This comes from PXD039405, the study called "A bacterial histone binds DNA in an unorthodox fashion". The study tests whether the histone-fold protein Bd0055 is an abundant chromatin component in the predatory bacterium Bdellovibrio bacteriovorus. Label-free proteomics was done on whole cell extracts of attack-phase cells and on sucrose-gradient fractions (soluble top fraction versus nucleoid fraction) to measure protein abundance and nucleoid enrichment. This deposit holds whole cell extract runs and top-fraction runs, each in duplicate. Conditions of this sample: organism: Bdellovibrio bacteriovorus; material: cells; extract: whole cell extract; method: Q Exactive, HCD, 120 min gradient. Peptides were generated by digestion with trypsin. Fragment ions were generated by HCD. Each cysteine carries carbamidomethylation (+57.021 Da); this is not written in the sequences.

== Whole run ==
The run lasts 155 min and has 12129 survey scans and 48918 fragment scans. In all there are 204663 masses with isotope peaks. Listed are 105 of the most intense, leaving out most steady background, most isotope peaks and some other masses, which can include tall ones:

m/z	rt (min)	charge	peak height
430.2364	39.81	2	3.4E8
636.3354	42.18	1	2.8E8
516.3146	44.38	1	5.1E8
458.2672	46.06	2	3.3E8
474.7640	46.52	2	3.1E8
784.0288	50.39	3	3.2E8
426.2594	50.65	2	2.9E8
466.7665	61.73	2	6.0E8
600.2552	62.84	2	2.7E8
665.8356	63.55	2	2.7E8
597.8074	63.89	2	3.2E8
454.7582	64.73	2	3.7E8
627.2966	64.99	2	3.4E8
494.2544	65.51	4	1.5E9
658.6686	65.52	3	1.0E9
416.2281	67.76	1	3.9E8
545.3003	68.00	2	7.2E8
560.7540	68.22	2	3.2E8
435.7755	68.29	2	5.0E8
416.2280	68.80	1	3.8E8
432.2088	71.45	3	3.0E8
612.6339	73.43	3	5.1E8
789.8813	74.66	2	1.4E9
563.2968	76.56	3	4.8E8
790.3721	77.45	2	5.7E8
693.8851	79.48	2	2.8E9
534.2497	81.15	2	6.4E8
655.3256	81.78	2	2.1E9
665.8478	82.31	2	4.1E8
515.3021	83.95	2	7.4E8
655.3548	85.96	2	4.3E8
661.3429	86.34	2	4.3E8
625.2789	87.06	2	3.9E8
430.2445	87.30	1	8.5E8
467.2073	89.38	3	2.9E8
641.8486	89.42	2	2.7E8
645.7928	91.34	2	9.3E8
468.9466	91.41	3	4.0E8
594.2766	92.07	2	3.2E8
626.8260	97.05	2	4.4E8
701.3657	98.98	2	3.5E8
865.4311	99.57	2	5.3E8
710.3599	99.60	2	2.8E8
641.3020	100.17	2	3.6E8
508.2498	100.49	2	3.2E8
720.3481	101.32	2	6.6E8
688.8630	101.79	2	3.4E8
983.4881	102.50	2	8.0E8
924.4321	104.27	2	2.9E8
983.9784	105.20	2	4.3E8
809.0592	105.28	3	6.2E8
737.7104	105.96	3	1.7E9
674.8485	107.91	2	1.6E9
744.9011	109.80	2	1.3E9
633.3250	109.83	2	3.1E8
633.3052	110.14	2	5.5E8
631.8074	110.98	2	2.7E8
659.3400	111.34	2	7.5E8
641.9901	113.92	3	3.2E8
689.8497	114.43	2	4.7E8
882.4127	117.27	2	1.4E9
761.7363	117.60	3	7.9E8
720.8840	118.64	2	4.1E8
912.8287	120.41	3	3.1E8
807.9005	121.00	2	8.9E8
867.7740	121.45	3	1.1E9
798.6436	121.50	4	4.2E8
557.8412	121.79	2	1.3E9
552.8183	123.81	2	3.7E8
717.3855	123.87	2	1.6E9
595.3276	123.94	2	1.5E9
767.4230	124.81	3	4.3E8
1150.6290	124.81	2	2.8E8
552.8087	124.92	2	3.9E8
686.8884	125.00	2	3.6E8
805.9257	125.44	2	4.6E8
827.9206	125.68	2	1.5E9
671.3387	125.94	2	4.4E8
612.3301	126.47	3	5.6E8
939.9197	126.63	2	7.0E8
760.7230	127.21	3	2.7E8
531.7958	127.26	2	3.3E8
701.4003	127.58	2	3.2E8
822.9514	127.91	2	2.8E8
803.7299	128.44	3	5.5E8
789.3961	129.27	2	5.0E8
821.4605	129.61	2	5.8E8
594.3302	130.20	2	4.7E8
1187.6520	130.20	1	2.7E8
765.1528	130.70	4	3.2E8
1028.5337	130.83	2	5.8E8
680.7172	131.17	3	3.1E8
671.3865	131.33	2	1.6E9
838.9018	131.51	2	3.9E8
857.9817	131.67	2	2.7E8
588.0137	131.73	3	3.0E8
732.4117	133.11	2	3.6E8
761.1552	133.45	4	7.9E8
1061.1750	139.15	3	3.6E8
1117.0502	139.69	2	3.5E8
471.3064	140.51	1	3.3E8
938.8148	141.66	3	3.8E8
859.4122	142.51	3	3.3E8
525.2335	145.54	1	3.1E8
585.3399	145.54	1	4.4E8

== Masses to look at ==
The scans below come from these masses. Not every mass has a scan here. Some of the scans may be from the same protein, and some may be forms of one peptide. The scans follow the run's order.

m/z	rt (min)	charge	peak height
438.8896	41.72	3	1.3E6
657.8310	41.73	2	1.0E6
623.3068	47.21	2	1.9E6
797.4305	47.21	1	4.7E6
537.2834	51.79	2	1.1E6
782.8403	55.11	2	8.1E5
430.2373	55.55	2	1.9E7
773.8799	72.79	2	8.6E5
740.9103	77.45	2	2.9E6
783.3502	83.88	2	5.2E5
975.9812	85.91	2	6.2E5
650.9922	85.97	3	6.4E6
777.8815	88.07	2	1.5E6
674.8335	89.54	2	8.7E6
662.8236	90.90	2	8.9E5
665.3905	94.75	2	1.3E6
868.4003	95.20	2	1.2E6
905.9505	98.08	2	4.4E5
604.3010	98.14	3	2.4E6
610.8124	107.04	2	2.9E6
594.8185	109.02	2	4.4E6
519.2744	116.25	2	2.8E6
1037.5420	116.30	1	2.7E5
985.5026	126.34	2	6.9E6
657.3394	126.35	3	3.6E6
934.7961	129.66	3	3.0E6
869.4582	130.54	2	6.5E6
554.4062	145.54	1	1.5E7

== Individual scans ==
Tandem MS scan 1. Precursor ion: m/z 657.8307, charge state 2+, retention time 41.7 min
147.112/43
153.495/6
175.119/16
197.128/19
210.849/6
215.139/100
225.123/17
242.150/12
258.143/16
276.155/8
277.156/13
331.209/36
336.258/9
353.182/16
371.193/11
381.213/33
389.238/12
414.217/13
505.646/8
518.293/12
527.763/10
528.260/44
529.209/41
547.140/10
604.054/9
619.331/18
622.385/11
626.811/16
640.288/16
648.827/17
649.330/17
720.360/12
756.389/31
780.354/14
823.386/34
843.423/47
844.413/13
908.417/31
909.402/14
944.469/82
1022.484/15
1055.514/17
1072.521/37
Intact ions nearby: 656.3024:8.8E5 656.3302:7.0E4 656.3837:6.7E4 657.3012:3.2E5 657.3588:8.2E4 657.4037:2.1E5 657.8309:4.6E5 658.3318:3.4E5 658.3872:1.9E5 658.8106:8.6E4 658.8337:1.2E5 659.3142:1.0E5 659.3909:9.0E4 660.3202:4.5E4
Peaks accounted for:
y1 147.112
y2 276.155
y3 389.238
y5 619.331
y6 756.389
y7 843.423
y8 944.469
y9 1072.521
b3 371.193
y2-H2O 258.143
y9-NH3 1055.514
y9-H2O++ 527.763
y9-NH3++ 528.260
b2-H2O 225.123
b3-H2O 353.182
b7-NH3 780.354
b8-H2O 908.417
b8-NH3 909.402
b9-NH3 1022.484
a2 215.139
p-H2O++ 648.827
int LQ 242.150
p-H2O++ isotope 649.330
Suggested sequence: ELQTSHTELEK
ID confidence: 99%
Source protein: Large Ala/Glu-rich protein (Bd1169, Q6MNR9)

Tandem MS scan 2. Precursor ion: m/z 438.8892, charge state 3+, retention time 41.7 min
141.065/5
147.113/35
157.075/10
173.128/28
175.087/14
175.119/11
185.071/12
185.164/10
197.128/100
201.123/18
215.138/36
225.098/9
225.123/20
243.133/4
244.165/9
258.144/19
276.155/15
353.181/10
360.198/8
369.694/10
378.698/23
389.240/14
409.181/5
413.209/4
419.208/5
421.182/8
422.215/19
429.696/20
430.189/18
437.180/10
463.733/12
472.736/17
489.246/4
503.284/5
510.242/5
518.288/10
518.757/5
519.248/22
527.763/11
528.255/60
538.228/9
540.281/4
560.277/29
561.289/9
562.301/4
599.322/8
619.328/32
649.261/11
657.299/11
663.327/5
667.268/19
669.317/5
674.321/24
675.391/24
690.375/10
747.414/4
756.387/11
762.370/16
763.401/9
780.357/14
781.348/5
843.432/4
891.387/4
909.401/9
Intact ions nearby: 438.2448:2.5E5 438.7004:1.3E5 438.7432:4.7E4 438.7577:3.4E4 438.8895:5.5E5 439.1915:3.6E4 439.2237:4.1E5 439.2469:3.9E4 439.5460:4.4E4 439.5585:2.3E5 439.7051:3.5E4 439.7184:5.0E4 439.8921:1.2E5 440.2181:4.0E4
The same neutral mass as scan 1, at another charge and at about the same time. Shared peaks include that scan's y1, y2, y3, y5, y6 and y7.
Peaks accounted for:
y1 147.113
y2 276.155
y3 389.240
y4 518.288
y5 619.328
y6 756.387
y6++ 378.698
y7 843.432
y7++ 422.215
y8++ 472.736
b2 243.133
y2-H2O 258.144
y6-H2O++ 369.694
y7-H2O++ 413.209
y8-H2O++ 463.733
y9-H2O++ 527.763
y9-NH3++ 528.255
b2-H2O 225.123
b3-H2O 353.181
b7-NH3 780.357
b8-NH3 909.401
a2 215.138
int SH 225.098
Suggested sequence: ELQTSHTELEK
ID confidence: 99%
Source protein: Large Ala/Glu-rich protein (Bd1169, Q6MNR9)

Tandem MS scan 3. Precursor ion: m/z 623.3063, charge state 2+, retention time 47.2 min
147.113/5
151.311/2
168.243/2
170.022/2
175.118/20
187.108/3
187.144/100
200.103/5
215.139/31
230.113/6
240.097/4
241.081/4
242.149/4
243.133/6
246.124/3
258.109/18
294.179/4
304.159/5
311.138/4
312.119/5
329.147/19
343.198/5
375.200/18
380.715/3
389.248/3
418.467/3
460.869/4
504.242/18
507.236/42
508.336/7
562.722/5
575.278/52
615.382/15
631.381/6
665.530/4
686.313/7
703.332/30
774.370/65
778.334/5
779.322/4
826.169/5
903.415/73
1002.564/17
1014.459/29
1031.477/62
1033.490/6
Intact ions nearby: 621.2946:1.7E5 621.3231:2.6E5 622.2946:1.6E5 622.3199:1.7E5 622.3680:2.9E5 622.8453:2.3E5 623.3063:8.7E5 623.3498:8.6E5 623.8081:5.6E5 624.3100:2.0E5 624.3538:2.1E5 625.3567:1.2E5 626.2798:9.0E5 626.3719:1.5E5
Peaks accounted for:
y1 175.118
y2 304.159
y3 375.200
y4 504.242
y5 575.278
y6 703.332
y7 774.370
y8 903.415
y9 1031.477
b2 215.139
b3 343.198
y6-NH3 686.313
y9-NH3 1014.459
y9-H2O++ 507.236
a2 187.144
int AQ 200.103
int QE-CO 230.113
int QE-H2O 240.097
int LQ 242.149
int QE 258.109
int QEA 329.147
Suggested sequence: TLQEAQAEAER
ID confidence: 99%
Source protein: Large Ala/Glu-rich protein (Bd1169, Q6MNR9)

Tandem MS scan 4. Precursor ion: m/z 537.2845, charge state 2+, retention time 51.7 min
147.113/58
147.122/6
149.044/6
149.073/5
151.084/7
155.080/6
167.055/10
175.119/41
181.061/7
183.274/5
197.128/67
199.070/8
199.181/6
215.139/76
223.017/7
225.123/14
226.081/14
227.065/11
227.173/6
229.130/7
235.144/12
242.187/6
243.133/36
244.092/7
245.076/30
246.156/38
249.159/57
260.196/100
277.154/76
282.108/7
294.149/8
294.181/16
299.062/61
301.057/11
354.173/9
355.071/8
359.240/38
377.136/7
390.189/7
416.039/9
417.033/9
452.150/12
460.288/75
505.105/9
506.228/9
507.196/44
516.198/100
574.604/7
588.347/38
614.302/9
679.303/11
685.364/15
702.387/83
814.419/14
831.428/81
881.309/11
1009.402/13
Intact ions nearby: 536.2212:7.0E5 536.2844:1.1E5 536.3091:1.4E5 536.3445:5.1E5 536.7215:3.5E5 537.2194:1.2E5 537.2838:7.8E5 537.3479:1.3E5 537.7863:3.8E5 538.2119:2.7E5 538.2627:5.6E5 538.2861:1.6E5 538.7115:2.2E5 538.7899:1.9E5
Peaks accounted for:
y1 175.119
y2 246.156
y3 359.240
y4 460.288
y5 588.347
y6 702.387
y7 831.428
b2 243.133
y2-NH3 229.130
y6-NH3 685.364
b2-H2O 225.123
a2 215.139
Suggested sequence: ELENQTLAR
ID confidence: 99%
Source protein: Large Ala/Glu-rich protein (Bd1169, Q6MNR9)

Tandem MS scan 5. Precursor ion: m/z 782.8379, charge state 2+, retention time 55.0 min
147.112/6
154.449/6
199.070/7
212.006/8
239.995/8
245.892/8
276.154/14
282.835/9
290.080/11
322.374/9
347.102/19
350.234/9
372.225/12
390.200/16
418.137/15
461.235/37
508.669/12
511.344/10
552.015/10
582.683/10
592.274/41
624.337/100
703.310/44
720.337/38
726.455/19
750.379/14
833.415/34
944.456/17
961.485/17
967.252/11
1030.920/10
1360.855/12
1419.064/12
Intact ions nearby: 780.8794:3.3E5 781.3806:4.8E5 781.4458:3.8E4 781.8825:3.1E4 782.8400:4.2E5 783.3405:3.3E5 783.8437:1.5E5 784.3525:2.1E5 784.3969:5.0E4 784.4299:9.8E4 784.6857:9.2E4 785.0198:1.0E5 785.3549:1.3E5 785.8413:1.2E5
Peaks accounted for:
y1 147.112
y2 276.154
y3 390.200
y4 461.235
y5 592.274
y6 720.337
y7 833.415
y8 961.485
b3 347.102
y6-NH3 703.310
y8-NH3 944.456
int CE 290.080
int CEQ 418.137
Suggested sequence: ADCEQQIQMANEK
ID confidence: 99%
Source protein: Large Ala/Glu-rich protein (Bd1169, Q6MNR9)

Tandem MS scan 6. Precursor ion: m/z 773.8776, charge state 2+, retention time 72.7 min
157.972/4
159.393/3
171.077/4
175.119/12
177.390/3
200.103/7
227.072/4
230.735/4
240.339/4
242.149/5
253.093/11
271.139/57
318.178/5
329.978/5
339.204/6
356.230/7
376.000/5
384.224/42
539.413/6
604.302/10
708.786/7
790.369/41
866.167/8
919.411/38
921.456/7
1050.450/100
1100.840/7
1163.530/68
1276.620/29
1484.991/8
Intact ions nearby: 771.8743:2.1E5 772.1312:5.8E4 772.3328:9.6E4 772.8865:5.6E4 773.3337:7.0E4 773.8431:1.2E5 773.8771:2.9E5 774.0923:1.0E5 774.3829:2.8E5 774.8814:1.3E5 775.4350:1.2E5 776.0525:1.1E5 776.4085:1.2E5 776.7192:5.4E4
Peaks accounted for:
y1 175.119
y5 604.302
y7 790.369
y8 919.411
y9 1050.450
y10 1163.530
y11 1276.620
b3 271.139
b4 384.224
a4 356.230
int AQ 200.103
int QI 242.149
Suggested sequence: AAQIIMEGETQAER
ID confidence: 99%
Source protein: Large Ala/Glu-rich protein (Bd1169, Q6MNR9)

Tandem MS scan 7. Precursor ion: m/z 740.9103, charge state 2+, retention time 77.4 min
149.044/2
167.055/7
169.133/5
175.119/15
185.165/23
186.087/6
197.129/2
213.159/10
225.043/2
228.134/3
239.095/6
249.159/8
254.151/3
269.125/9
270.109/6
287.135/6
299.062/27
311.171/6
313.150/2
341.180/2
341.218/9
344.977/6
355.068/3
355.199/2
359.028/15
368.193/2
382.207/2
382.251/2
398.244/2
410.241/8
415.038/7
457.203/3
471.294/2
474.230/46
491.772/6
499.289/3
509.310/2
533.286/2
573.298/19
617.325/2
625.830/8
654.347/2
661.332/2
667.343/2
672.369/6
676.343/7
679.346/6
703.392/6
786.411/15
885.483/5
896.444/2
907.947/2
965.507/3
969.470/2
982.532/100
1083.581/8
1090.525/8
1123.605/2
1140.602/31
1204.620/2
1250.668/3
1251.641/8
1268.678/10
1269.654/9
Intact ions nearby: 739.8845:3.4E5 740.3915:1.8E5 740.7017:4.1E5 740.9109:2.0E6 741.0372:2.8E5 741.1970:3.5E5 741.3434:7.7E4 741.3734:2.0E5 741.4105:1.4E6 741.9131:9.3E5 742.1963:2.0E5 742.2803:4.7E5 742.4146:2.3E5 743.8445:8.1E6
Peaks accounted for:
y1 175.119
y4 474.230
y5 573.298
y6 672.369
y7 786.411
y8 885.483
y9 982.532
y9++ 491.772
y10 1083.581
y11 1140.602
b2 213.159
b3 341.218
b4 398.244
b5 499.289
y4-NH3 457.203
y9-NH3 965.507
y10-H2O++ 533.286
y12-NH3 1251.641
y12-H2O++ 625.830
a2 185.165
a5 471.294
int PV-CO 169.133
int QG 186.087
int PV 197.129
int VQ 228.134
int QGT-H2O 269.125
int QGT 287.135
int PVN 311.171
int GTPV 355.199
int PVNV 410.241
int PVNVV 509.310
Suggested sequence: IVQGTPVNVVPSDR
ID confidence: 99%
Source protein: Large Ala/Glu-rich protein (Bd1169, Q6MNR9)

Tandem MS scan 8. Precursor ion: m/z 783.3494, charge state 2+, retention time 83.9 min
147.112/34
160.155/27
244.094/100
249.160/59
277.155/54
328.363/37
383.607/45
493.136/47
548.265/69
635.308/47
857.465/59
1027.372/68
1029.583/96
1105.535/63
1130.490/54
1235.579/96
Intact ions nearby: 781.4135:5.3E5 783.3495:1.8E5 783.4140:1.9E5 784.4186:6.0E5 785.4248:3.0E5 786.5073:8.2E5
Peaks accounted for:
y1 147.112
y5 548.265
y11 1235.579
b2 244.094
Suggested sequence: DQSPMQTMVSNEAK
ID confidence: 90%
Source protein: Large Ala/Glu-rich protein (Bd1169, Q6MNR9)

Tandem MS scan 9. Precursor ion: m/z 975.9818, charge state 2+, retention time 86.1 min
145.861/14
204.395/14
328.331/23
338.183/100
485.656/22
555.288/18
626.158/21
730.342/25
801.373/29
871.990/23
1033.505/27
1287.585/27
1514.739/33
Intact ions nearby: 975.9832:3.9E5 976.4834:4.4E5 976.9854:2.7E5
Peaks accounted for:
y6 730.342
y7 801.373
y12 1287.585
b3 338.183
b10-H2O 1033.505
Suggested sequence: VTHVNLNDGTVAGFYSEK
ID confidence: 90%
Source protein: Carbamoyl phosphate synthase small chain (carA, Q6MPJ7)

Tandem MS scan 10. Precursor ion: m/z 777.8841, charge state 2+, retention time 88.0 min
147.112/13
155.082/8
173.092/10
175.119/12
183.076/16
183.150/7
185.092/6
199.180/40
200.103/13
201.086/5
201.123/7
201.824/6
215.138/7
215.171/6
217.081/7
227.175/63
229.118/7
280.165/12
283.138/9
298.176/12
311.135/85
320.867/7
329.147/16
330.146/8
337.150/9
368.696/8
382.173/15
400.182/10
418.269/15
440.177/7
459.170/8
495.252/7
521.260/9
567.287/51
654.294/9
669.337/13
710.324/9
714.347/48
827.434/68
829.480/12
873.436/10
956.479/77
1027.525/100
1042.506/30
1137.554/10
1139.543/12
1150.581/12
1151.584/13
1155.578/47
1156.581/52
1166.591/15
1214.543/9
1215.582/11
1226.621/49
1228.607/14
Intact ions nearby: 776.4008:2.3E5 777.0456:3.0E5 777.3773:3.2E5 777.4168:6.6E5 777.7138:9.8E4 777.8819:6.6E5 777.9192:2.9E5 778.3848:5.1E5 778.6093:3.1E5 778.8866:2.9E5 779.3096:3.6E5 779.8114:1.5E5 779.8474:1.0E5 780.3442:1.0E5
Peaks accounted for:
y1 175.119
y4 567.287
y5 714.347
y6 827.434
y7 956.479
y8 1027.525
y9 1155.578
y10 1226.621
b2 201.086
b3 329.147
b4 400.182
y9-H2O 1137.554
y11-NH3++ 669.337
b2-H2O 183.076
b3-H2O 311.135
b4-H2O 382.173
b7-H2O 710.324
a2 173.092
int AQ 200.103
y9 isotope 1156.581
Suggested sequence: EAQAQAELFYQTR
ID confidence: 99%
Source protein: Large Ala/Glu-rich protein (Bd1169, Q6MNR9)

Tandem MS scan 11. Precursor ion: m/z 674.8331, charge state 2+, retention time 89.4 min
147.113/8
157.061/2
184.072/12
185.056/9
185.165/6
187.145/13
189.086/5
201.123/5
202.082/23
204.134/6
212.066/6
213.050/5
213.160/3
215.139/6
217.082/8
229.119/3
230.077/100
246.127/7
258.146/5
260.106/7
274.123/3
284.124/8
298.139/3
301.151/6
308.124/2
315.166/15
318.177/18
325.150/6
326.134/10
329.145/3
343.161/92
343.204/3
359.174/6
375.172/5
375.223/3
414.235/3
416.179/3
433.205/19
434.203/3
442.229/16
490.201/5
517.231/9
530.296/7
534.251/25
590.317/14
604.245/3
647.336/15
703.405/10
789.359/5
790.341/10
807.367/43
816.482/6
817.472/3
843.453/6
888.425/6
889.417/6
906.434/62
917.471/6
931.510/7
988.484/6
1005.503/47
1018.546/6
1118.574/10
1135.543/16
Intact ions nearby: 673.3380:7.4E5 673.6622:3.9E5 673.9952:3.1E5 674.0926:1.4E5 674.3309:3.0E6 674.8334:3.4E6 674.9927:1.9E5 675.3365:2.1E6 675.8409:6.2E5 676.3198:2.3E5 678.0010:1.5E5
Peaks accounted for:
y1 147.113
y2 204.134
y3 318.177
y4 433.205
y5 534.251
y6 647.336
y7 807.367
y8 906.434
y9 1005.503
b2 230.077
b3 343.161
b4 442.229
y3-NH3 301.151
y4-NH3 416.179
y7-H2O 789.359
y7-NH3 790.341
y8-H2O 888.425
y8-NH3 889.417
y9-NH3 988.484
b2-H2O 212.066
b2-NH3 213.050
b3-H2O 325.150
b3-NH3 326.134
a2 202.082
a3 315.166
a4 414.235
int IV-CO 185.165
int LT-CO 187.145
int TD-CO 189.086
int DI-CO 201.123
int IV 213.160
int LT 215.139
int TD 217.082
int DI 229.119
int CL-CO 246.127
int VC 260.106
int CL 274.123
int VVC 359.174
int CLT 375.172
Suggested sequence: NDIVVCLTDNGK selected as M+1
ID confidence: 90%
Source protein: N-acetyltransferase domain-containing protein (Bd2465, Q6MKD4)

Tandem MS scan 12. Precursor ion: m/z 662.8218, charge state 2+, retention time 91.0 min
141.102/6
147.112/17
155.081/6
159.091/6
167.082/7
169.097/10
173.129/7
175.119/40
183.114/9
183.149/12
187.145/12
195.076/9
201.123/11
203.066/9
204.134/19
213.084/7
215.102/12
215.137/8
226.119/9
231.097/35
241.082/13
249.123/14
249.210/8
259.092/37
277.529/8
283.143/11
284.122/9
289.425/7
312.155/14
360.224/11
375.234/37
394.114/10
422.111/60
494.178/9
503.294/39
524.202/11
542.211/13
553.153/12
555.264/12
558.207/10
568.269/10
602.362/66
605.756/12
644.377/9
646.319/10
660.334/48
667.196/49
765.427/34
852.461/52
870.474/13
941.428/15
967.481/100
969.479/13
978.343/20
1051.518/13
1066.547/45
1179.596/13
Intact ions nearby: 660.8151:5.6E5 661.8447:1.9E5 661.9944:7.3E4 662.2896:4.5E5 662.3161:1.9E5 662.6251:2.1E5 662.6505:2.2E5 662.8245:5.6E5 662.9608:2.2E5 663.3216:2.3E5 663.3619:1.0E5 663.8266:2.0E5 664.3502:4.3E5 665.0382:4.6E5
Peaks accounted for:
y1 175.119
y3 375.234
y4 503.294
y5 602.362
y6 765.427
y7 852.461
y8 967.481
y9 1066.547
b2 259.092
b2-H2O 241.082
b5-H2O 542.211
a2 231.097
int SL-CO 173.129
int SL-H2O 183.114
int SL 201.123
int DS 203.066
int VD 215.102
Suggested sequence: EEVDSYVQSLR
ID confidence: 99%
Source protein: Large Ala/Glu-rich protein (Bd1169, Q6MNR9)

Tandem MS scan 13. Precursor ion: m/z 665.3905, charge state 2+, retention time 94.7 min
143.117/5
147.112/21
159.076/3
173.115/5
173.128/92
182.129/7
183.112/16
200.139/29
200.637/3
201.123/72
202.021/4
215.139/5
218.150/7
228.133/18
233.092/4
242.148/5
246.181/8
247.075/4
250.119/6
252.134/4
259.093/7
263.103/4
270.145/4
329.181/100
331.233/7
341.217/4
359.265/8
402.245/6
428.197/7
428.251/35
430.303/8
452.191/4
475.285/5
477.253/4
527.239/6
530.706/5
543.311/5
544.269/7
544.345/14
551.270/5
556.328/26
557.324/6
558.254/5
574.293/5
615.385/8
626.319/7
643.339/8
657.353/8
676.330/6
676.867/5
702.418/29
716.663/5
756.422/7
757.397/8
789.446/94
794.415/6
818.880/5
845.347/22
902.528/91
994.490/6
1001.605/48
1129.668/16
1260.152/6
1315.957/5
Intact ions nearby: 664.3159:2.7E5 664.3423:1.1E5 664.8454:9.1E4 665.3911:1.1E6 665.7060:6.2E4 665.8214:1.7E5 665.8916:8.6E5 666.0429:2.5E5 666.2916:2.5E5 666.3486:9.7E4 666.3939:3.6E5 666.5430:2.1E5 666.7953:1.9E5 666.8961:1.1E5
Peaks accounted for:
y1 147.112
y2 246.181
y3 359.265
y4 430.303
y5 544.345
y6 615.385
y7 702.418
y8 789.446
y9 902.528
y10 1001.605
y11 1129.668
b2 201.123
b3 329.181
b4 428.251
y11-H2O++ 556.328
b2-H2O 183.112
a2 173.128
int SA 159.076
int QV-CO 200.139
int QV 228.133
int IQ 242.148
int IQV 341.217
Suggested sequence: SIQVISSANALVK
ID confidence: 99%
Source protein: Large Ala/Glu-rich protein (Bd1169, Q6MNR9)

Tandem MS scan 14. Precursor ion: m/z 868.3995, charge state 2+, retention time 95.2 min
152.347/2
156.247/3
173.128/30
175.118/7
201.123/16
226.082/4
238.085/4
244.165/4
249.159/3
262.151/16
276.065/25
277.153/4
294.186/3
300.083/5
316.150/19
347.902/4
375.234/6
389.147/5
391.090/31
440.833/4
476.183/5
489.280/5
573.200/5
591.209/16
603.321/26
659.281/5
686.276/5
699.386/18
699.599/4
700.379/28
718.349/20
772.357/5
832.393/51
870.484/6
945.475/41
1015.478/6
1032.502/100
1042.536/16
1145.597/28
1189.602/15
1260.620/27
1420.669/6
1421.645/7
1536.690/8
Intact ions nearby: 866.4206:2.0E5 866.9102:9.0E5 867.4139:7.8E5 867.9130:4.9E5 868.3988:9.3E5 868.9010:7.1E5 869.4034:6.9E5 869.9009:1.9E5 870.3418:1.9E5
Peaks accounted for:
y1 175.118
y2 262.151
y3 375.234
y4 489.280
y5 603.321
y6 718.349
y7 832.393
y8 945.475
y9 1032.502
y10 1145.597
y11 1260.620
b2 201.123
b3 316.150
b4 476.183
b5 591.209
y9-NH3 1015.478
b5-H2O 573.200
b6-H2O 686.276
a2 173.128
int DC 276.065
int LDC 389.147
int DCD 391.090
Suggested sequence: SLDCDLSLNDNNISR
ID confidence: 99%
Source protein: Large Ala/Glu-rich protein (Bd1169, Q6MNR9)

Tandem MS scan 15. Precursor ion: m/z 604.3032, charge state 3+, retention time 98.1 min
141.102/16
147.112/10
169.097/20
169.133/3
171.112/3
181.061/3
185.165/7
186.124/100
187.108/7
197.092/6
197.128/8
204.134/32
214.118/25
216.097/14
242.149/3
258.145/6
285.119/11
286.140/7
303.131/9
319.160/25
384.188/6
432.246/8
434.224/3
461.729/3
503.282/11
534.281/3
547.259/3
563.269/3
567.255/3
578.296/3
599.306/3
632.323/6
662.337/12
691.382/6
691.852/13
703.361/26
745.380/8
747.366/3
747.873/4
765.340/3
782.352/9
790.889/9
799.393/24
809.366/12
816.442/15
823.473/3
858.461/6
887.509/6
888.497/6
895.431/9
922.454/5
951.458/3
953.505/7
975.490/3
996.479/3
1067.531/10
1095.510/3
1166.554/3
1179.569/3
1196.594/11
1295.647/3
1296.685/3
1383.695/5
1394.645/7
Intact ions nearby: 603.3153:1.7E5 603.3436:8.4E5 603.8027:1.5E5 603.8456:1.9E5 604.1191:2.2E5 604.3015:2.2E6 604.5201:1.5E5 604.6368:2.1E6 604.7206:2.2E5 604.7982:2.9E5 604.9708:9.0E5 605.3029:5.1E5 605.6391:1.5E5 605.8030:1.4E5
Peaks accounted for:
y1 147.112
y2 204.134
y3 319.160
y4 432.246
y5 503.282
y6 632.323
y7 703.361
y8 816.442
y9 953.505
y10++ 534.281
y11 1196.594
y12 1295.647
y13++ 691.852
y15++ 799.393
b2 214.118
b11 1179.569
y2-NH3 187.108
y14-NH3++ 747.366
y15-NH3++ 790.889
b2-NH3 197.092
a2 186.124
int SQ 216.097
int SQS-H2O 285.119
int IDG 286.140
int SQS 303.131
y14-NH3++ isotope 747.873
Suggested sequence: NVSQSVENHIAEAIDGK
ID confidence: 99%
Source protein: Large Ala/Glu-rich protein (Bd1169, Q6MNR9)

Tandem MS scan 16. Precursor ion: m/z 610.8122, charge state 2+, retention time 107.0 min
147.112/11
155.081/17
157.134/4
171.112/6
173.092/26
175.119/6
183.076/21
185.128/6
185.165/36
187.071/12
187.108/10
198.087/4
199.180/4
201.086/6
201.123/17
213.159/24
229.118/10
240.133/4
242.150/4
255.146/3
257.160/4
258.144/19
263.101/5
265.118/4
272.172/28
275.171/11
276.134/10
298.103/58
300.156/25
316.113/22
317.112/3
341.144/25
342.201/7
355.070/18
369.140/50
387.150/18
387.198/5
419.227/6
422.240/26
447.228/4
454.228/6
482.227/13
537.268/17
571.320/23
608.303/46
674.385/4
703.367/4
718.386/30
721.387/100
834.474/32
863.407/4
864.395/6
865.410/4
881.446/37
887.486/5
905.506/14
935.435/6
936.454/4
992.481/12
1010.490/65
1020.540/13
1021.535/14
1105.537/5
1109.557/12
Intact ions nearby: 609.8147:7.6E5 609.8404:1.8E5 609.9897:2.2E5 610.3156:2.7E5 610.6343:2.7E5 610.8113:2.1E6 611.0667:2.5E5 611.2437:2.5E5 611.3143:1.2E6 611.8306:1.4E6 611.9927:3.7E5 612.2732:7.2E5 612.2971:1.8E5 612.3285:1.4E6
Peaks accounted for:
y1 147.112
y2 275.171
y3 422.240
y4 537.268
y5 608.303
y6 721.387
y7 834.474
y8 905.506
y9 1020.540
b2 201.086
b3 316.113
b4 387.150
y2-H2O 257.160
y2-NH3 258.144
y6-H2O 703.367
y8-H2O 887.486
b2-H2O 183.076
b3-H2O 298.103
b4-H2O 369.140
b5-H2O 482.227
a2 173.092
int AI-CO 157.134
int AI 185.128
int AD 187.071
int DF 263.101
int FQ 276.134
int DAI 300.156
y9 isotope 1021.535
Suggested sequence: EADAILADFQK
ID confidence: 99%
Source protein: Large Ala/Glu-rich protein (Bd1169, Q6MNR9)

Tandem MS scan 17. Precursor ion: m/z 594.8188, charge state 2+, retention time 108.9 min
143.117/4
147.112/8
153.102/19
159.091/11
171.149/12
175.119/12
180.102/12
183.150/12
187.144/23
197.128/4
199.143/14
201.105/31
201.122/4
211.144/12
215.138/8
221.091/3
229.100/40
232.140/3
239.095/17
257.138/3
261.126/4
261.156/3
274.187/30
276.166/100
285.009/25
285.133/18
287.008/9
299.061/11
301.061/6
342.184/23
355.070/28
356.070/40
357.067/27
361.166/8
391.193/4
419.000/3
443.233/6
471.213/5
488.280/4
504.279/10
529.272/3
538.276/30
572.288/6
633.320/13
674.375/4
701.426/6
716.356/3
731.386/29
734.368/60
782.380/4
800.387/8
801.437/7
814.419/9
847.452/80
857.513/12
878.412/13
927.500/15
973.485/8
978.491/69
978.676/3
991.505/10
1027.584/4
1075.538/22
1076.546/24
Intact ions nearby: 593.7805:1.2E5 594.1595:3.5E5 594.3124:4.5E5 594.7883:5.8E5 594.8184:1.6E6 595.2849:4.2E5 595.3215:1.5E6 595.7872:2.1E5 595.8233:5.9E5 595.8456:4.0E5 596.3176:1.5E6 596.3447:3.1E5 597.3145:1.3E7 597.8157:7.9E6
Peaks accounted for:
y1 175.119
y2 276.166
y3 391.193
y4 504.279
y5 633.320
y6 734.368
y7 847.452
y8 978.491
y9 1075.538
y9++ 538.276
b2 211.144
b3 342.184
y6-H2O 716.356
y9-H2O++ 529.272
a2 183.150
int LT-CO 187.144
int LT-H2O 197.128
int PM-CO 201.105
int LT 215.138
int PM 229.100
int PMLT 443.233
y9 isotope 1076.546
Suggested sequence: IPMLTELDTR
ID confidence: 99%
Source protein: Carbamoyl phosphate synthase small chain (carA, Q6MPJ7)

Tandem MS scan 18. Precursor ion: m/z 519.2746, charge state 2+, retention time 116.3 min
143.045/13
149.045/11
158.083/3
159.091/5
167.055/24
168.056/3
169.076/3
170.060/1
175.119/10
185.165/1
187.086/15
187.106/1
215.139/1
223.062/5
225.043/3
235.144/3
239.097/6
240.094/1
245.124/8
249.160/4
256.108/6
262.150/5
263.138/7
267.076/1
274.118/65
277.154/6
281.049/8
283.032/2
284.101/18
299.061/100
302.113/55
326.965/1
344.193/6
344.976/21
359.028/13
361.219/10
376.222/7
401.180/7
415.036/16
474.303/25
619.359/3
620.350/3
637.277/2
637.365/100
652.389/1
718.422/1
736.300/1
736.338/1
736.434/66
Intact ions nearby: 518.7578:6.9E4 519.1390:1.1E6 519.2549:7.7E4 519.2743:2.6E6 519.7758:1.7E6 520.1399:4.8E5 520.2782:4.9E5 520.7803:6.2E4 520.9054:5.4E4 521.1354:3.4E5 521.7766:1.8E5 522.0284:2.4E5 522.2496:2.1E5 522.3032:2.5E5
Peaks accounted for:
y1 175.119
y2 262.150
y3 361.219
y4 474.303
y5 637.365
y6 736.434
b2 302.113
b3 401.180
y2-NH3 245.124
y3-NH3 344.193
y5-H2O 619.359
y6-H2O 718.422
b2-H2O 284.101
a2 274.118
int VS 187.106
int VY-CO 235.144
int YI-CO 249.160
int VY 263.138
int YI 277.154
int VYI 376.222
imm. W 159.091
Suggested sequence: DWVYIVSR
ID confidence: 99%
Source protein: Carbamoyl phosphate synthase small chain (carA, Q6MPJ7)

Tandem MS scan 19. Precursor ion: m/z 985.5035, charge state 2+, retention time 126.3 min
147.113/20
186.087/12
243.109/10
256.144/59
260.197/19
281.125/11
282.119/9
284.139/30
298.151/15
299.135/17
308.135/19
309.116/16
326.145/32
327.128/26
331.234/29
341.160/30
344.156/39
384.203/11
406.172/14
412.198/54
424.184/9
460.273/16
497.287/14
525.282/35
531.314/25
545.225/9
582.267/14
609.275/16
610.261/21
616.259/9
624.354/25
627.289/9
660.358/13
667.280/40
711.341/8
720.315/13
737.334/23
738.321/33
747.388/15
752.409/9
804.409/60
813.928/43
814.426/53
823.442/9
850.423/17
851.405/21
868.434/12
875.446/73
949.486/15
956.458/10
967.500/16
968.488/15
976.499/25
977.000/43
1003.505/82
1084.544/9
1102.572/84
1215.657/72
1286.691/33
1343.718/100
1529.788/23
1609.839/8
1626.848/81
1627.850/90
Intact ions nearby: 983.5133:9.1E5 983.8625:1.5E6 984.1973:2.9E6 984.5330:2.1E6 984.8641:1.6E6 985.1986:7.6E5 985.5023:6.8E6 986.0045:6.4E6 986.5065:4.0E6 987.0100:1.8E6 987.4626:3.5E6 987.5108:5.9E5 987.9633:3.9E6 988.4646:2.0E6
Peaks accounted for:
y1 147.113
y2 260.197
y3 331.234
y4 460.273
y5 531.314
y6 660.358
y7 747.388
y8 804.409
y9 875.446
y10 1003.505
y11 1102.572
y12 1215.657
y13 1286.691
y14 1343.718
y15 1529.788
y16 1626.848
y16++ 813.928
b2 186.087
b3 243.109
b4 344.156
b6 627.289
b9 868.434
b10 967.500
b4-H2O 326.145
b4-NH3 327.128
b5-NH3 424.184
b6-H2O 609.275
b6-NH3 610.261
b7-NH3 667.280
b8-H2O 737.334
b8-NH3 738.321
b9-H2O 850.423
b9-NH3 851.405
b10-H2O 949.486
p-H2O++ 976.499
int PW-CO 256.144
int PW 284.139
int PWG 341.160
int PWGA 412.198
int PWGAL 525.282
int PWGALV 624.354
y16++ isotope 814.426
p-H2O++ isotope 977.000
y16 isotope 1627.850
Suggested sequence: QGGTPWGALVQAGSEAEALK
ID confidence: 99%
Source protein: Carbamoyl phosphate synthase small chain (carA, Q6MPJ7)

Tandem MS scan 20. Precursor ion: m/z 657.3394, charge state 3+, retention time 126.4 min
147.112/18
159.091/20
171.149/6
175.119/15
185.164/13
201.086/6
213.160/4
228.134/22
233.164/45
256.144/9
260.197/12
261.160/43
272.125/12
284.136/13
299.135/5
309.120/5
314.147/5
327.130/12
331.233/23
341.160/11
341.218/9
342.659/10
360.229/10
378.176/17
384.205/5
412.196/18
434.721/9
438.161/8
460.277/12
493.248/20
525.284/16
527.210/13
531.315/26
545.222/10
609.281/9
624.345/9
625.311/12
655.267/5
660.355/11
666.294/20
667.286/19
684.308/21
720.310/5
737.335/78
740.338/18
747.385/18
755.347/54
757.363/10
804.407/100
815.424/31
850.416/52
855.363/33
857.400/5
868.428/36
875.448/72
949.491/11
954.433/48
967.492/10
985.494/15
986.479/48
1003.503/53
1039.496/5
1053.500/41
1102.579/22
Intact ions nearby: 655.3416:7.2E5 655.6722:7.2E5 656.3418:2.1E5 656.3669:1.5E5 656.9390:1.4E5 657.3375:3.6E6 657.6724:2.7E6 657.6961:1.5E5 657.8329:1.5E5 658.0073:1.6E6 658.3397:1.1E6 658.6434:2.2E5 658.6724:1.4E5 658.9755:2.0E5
Same neutral mass as scan 19, at another charge and at about the same time. Recurring here: scan 19's y4, y5, y6, y7, y8, y9, y10 and y11.
Peaks accounted for:
y1 147.112
y2 260.197
y3 331.233
y4 460.277
y5 531.315
y6 660.355
y7 747.385
y8 804.407
y9 875.448
y10 1003.503
y11 1102.579
b7 684.308
b8 755.347
b9 868.428
b10 967.492
y10-H2O 985.494
y10-NH3 986.479
y10-H2O++ 493.248
b4-NH3 327.130
b6-H2O 609.281
b7-H2O 666.294
b7-NH3 667.286
b8-H2O 737.335
b9-H2O 850.416
b10-H2O 949.491
int LV-CO 185.164
int EA 201.086
int LV 213.160
int VQ 228.134
int PW-CO 256.144
int AEA 272.125
int PW 284.136
int PWG 341.160
int LVQ 341.218
int PWGA 412.196
int PWGAL 525.284
int PWGALV 624.345
imm. W 159.091
Suggested sequence: QGGTPWGALVQAGSEAEALK
ID confidence: 99%
Source protein: Carbamoyl phosphate synthase small chain (carA, Q6MPJ7)

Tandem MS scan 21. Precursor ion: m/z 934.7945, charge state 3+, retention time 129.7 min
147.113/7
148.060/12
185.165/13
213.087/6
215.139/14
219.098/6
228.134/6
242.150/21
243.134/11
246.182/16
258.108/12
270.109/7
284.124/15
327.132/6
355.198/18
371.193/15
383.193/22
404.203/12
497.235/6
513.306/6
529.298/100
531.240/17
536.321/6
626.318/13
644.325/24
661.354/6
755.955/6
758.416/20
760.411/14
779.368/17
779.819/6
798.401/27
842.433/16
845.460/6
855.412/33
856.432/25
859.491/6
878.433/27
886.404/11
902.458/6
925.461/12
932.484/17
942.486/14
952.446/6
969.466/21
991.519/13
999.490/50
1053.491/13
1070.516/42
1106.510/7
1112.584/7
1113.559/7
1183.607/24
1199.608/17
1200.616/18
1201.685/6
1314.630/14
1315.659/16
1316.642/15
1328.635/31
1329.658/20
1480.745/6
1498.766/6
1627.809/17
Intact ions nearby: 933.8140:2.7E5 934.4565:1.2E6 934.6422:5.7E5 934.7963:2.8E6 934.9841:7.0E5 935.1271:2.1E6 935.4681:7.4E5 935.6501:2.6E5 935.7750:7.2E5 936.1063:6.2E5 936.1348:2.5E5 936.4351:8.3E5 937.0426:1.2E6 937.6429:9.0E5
Peaks accounted for:
y1 147.113
y2 246.182
y5 529.298
y8 798.401
y9 855.412
y10 969.466
y11 1070.516
y12 1183.607
y13 1314.630
b5 531.240
b6 644.325
b9 991.519
y10-NH3 952.446
y11-NH3 1053.491
b6-H2O 626.318
int PDG 270.109
int DPA 284.124
int NPD 327.132
int QEI 371.193
int PDGI 383.193
Suggested sequence: SSVQEILAYNPDGIMLTNGPGDPADVK selected as M+1
ID confidence: 90%
Source protein: Carbamoyl phosphate synthase small chain (carA, Q6MPJ7)

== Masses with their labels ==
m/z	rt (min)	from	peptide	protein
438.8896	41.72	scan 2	ELQTSHTELEK	Large Ala/Glu-rich protein (Q6MNR9)
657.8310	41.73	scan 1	ELQTSHTELEK	Large Ala/Glu-rich protein (Q6MNR9)
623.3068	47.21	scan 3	TLQEAQAEAER	Large Ala/Glu-rich protein (Q6MNR9)
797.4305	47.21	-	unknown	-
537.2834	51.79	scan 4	ELENQTLAR	Large Ala/Glu-rich protein (Q6MNR9)
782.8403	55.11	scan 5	ADCEQQIQMANEK	Large Ala/Glu-rich protein (Q6MNR9)
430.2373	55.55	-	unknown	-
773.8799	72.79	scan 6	AAQIIMEGETQAER	Large Ala/Glu-rich protein (Q6MNR9)
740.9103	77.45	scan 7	IVQGTPVNVVPSDR	Large Ala/Glu-rich protein (Q6MNR9)
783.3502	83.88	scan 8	DQSPMQTMVSNEAK	Large Ala/Glu-rich protein (Q6MNR9)
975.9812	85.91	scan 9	VTHVNLNDGTVAGFYSEK	carA
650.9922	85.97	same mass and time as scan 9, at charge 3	VTHVNLNDGTVAGFYSEK	carA
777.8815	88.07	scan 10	EAQAQAELFYQTR	Large Ala/Glu-rich protein (Q6MNR9)
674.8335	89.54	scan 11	NDIVVCLTDNGK selected as M+1	N-acetyltransferase domain-containing protein (Q6MKD4)
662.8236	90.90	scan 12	EEVDSYVQSLR	Large Ala/Glu-rich protein (Q6MNR9)
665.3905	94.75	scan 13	SIQVISSANALVK	Large Ala/Glu-rich protein (Q6MNR9)
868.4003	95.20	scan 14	SLDCDLSLNDNNISR	Large Ala/Glu-rich protein (Q6MNR9)
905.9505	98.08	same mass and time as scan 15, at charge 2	NVSQSVENHIAEAIDGK	Large Ala/Glu-rich protein (Q6MNR9)
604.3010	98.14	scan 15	NVSQSVENHIAEAIDGK	Large Ala/Glu-rich protein (Q6MNR9)
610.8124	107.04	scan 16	EADAILADFQK	Large Ala/Glu-rich protein (Q6MNR9)
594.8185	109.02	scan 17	IPMLTELDTR	carA
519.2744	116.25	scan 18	DWVYIVSR	carA
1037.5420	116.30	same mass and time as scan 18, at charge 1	DWVYIVSR	carA
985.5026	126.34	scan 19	QGGTPWGALVQAGSEAEALK	carA
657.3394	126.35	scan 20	QGGTPWGALVQAGSEAEALK	carA
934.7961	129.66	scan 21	SSVQEILAYNPDGIMLTNGPGDPADVK selected as M+1	carA
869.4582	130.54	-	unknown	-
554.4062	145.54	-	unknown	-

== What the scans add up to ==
- Scans 1, 2, 3, 4, 5, 6, 7, 8, 10, 12, 13, 14, 15 and 16: 13 peptides of Large Ala/Glu-rich protein (Bd1169, Q6MNR9). These scans cover residues 29-43, 73-86, 157-170, 181-193, 200-210, 228-238, 318-328, 375-387, 446-456, 571-587, 639-652, 717-729 and 752-760 of its 794 residues.
- Scans 9, 17, 18, 19, 20 and 21: 5 peptides of Carbamoyl phosphate synthase small chain (carA, Q6MPJ7). These scans cover residues 100-109, 117-136, 151-158, 203-229 and 306-323 of its 354 residues.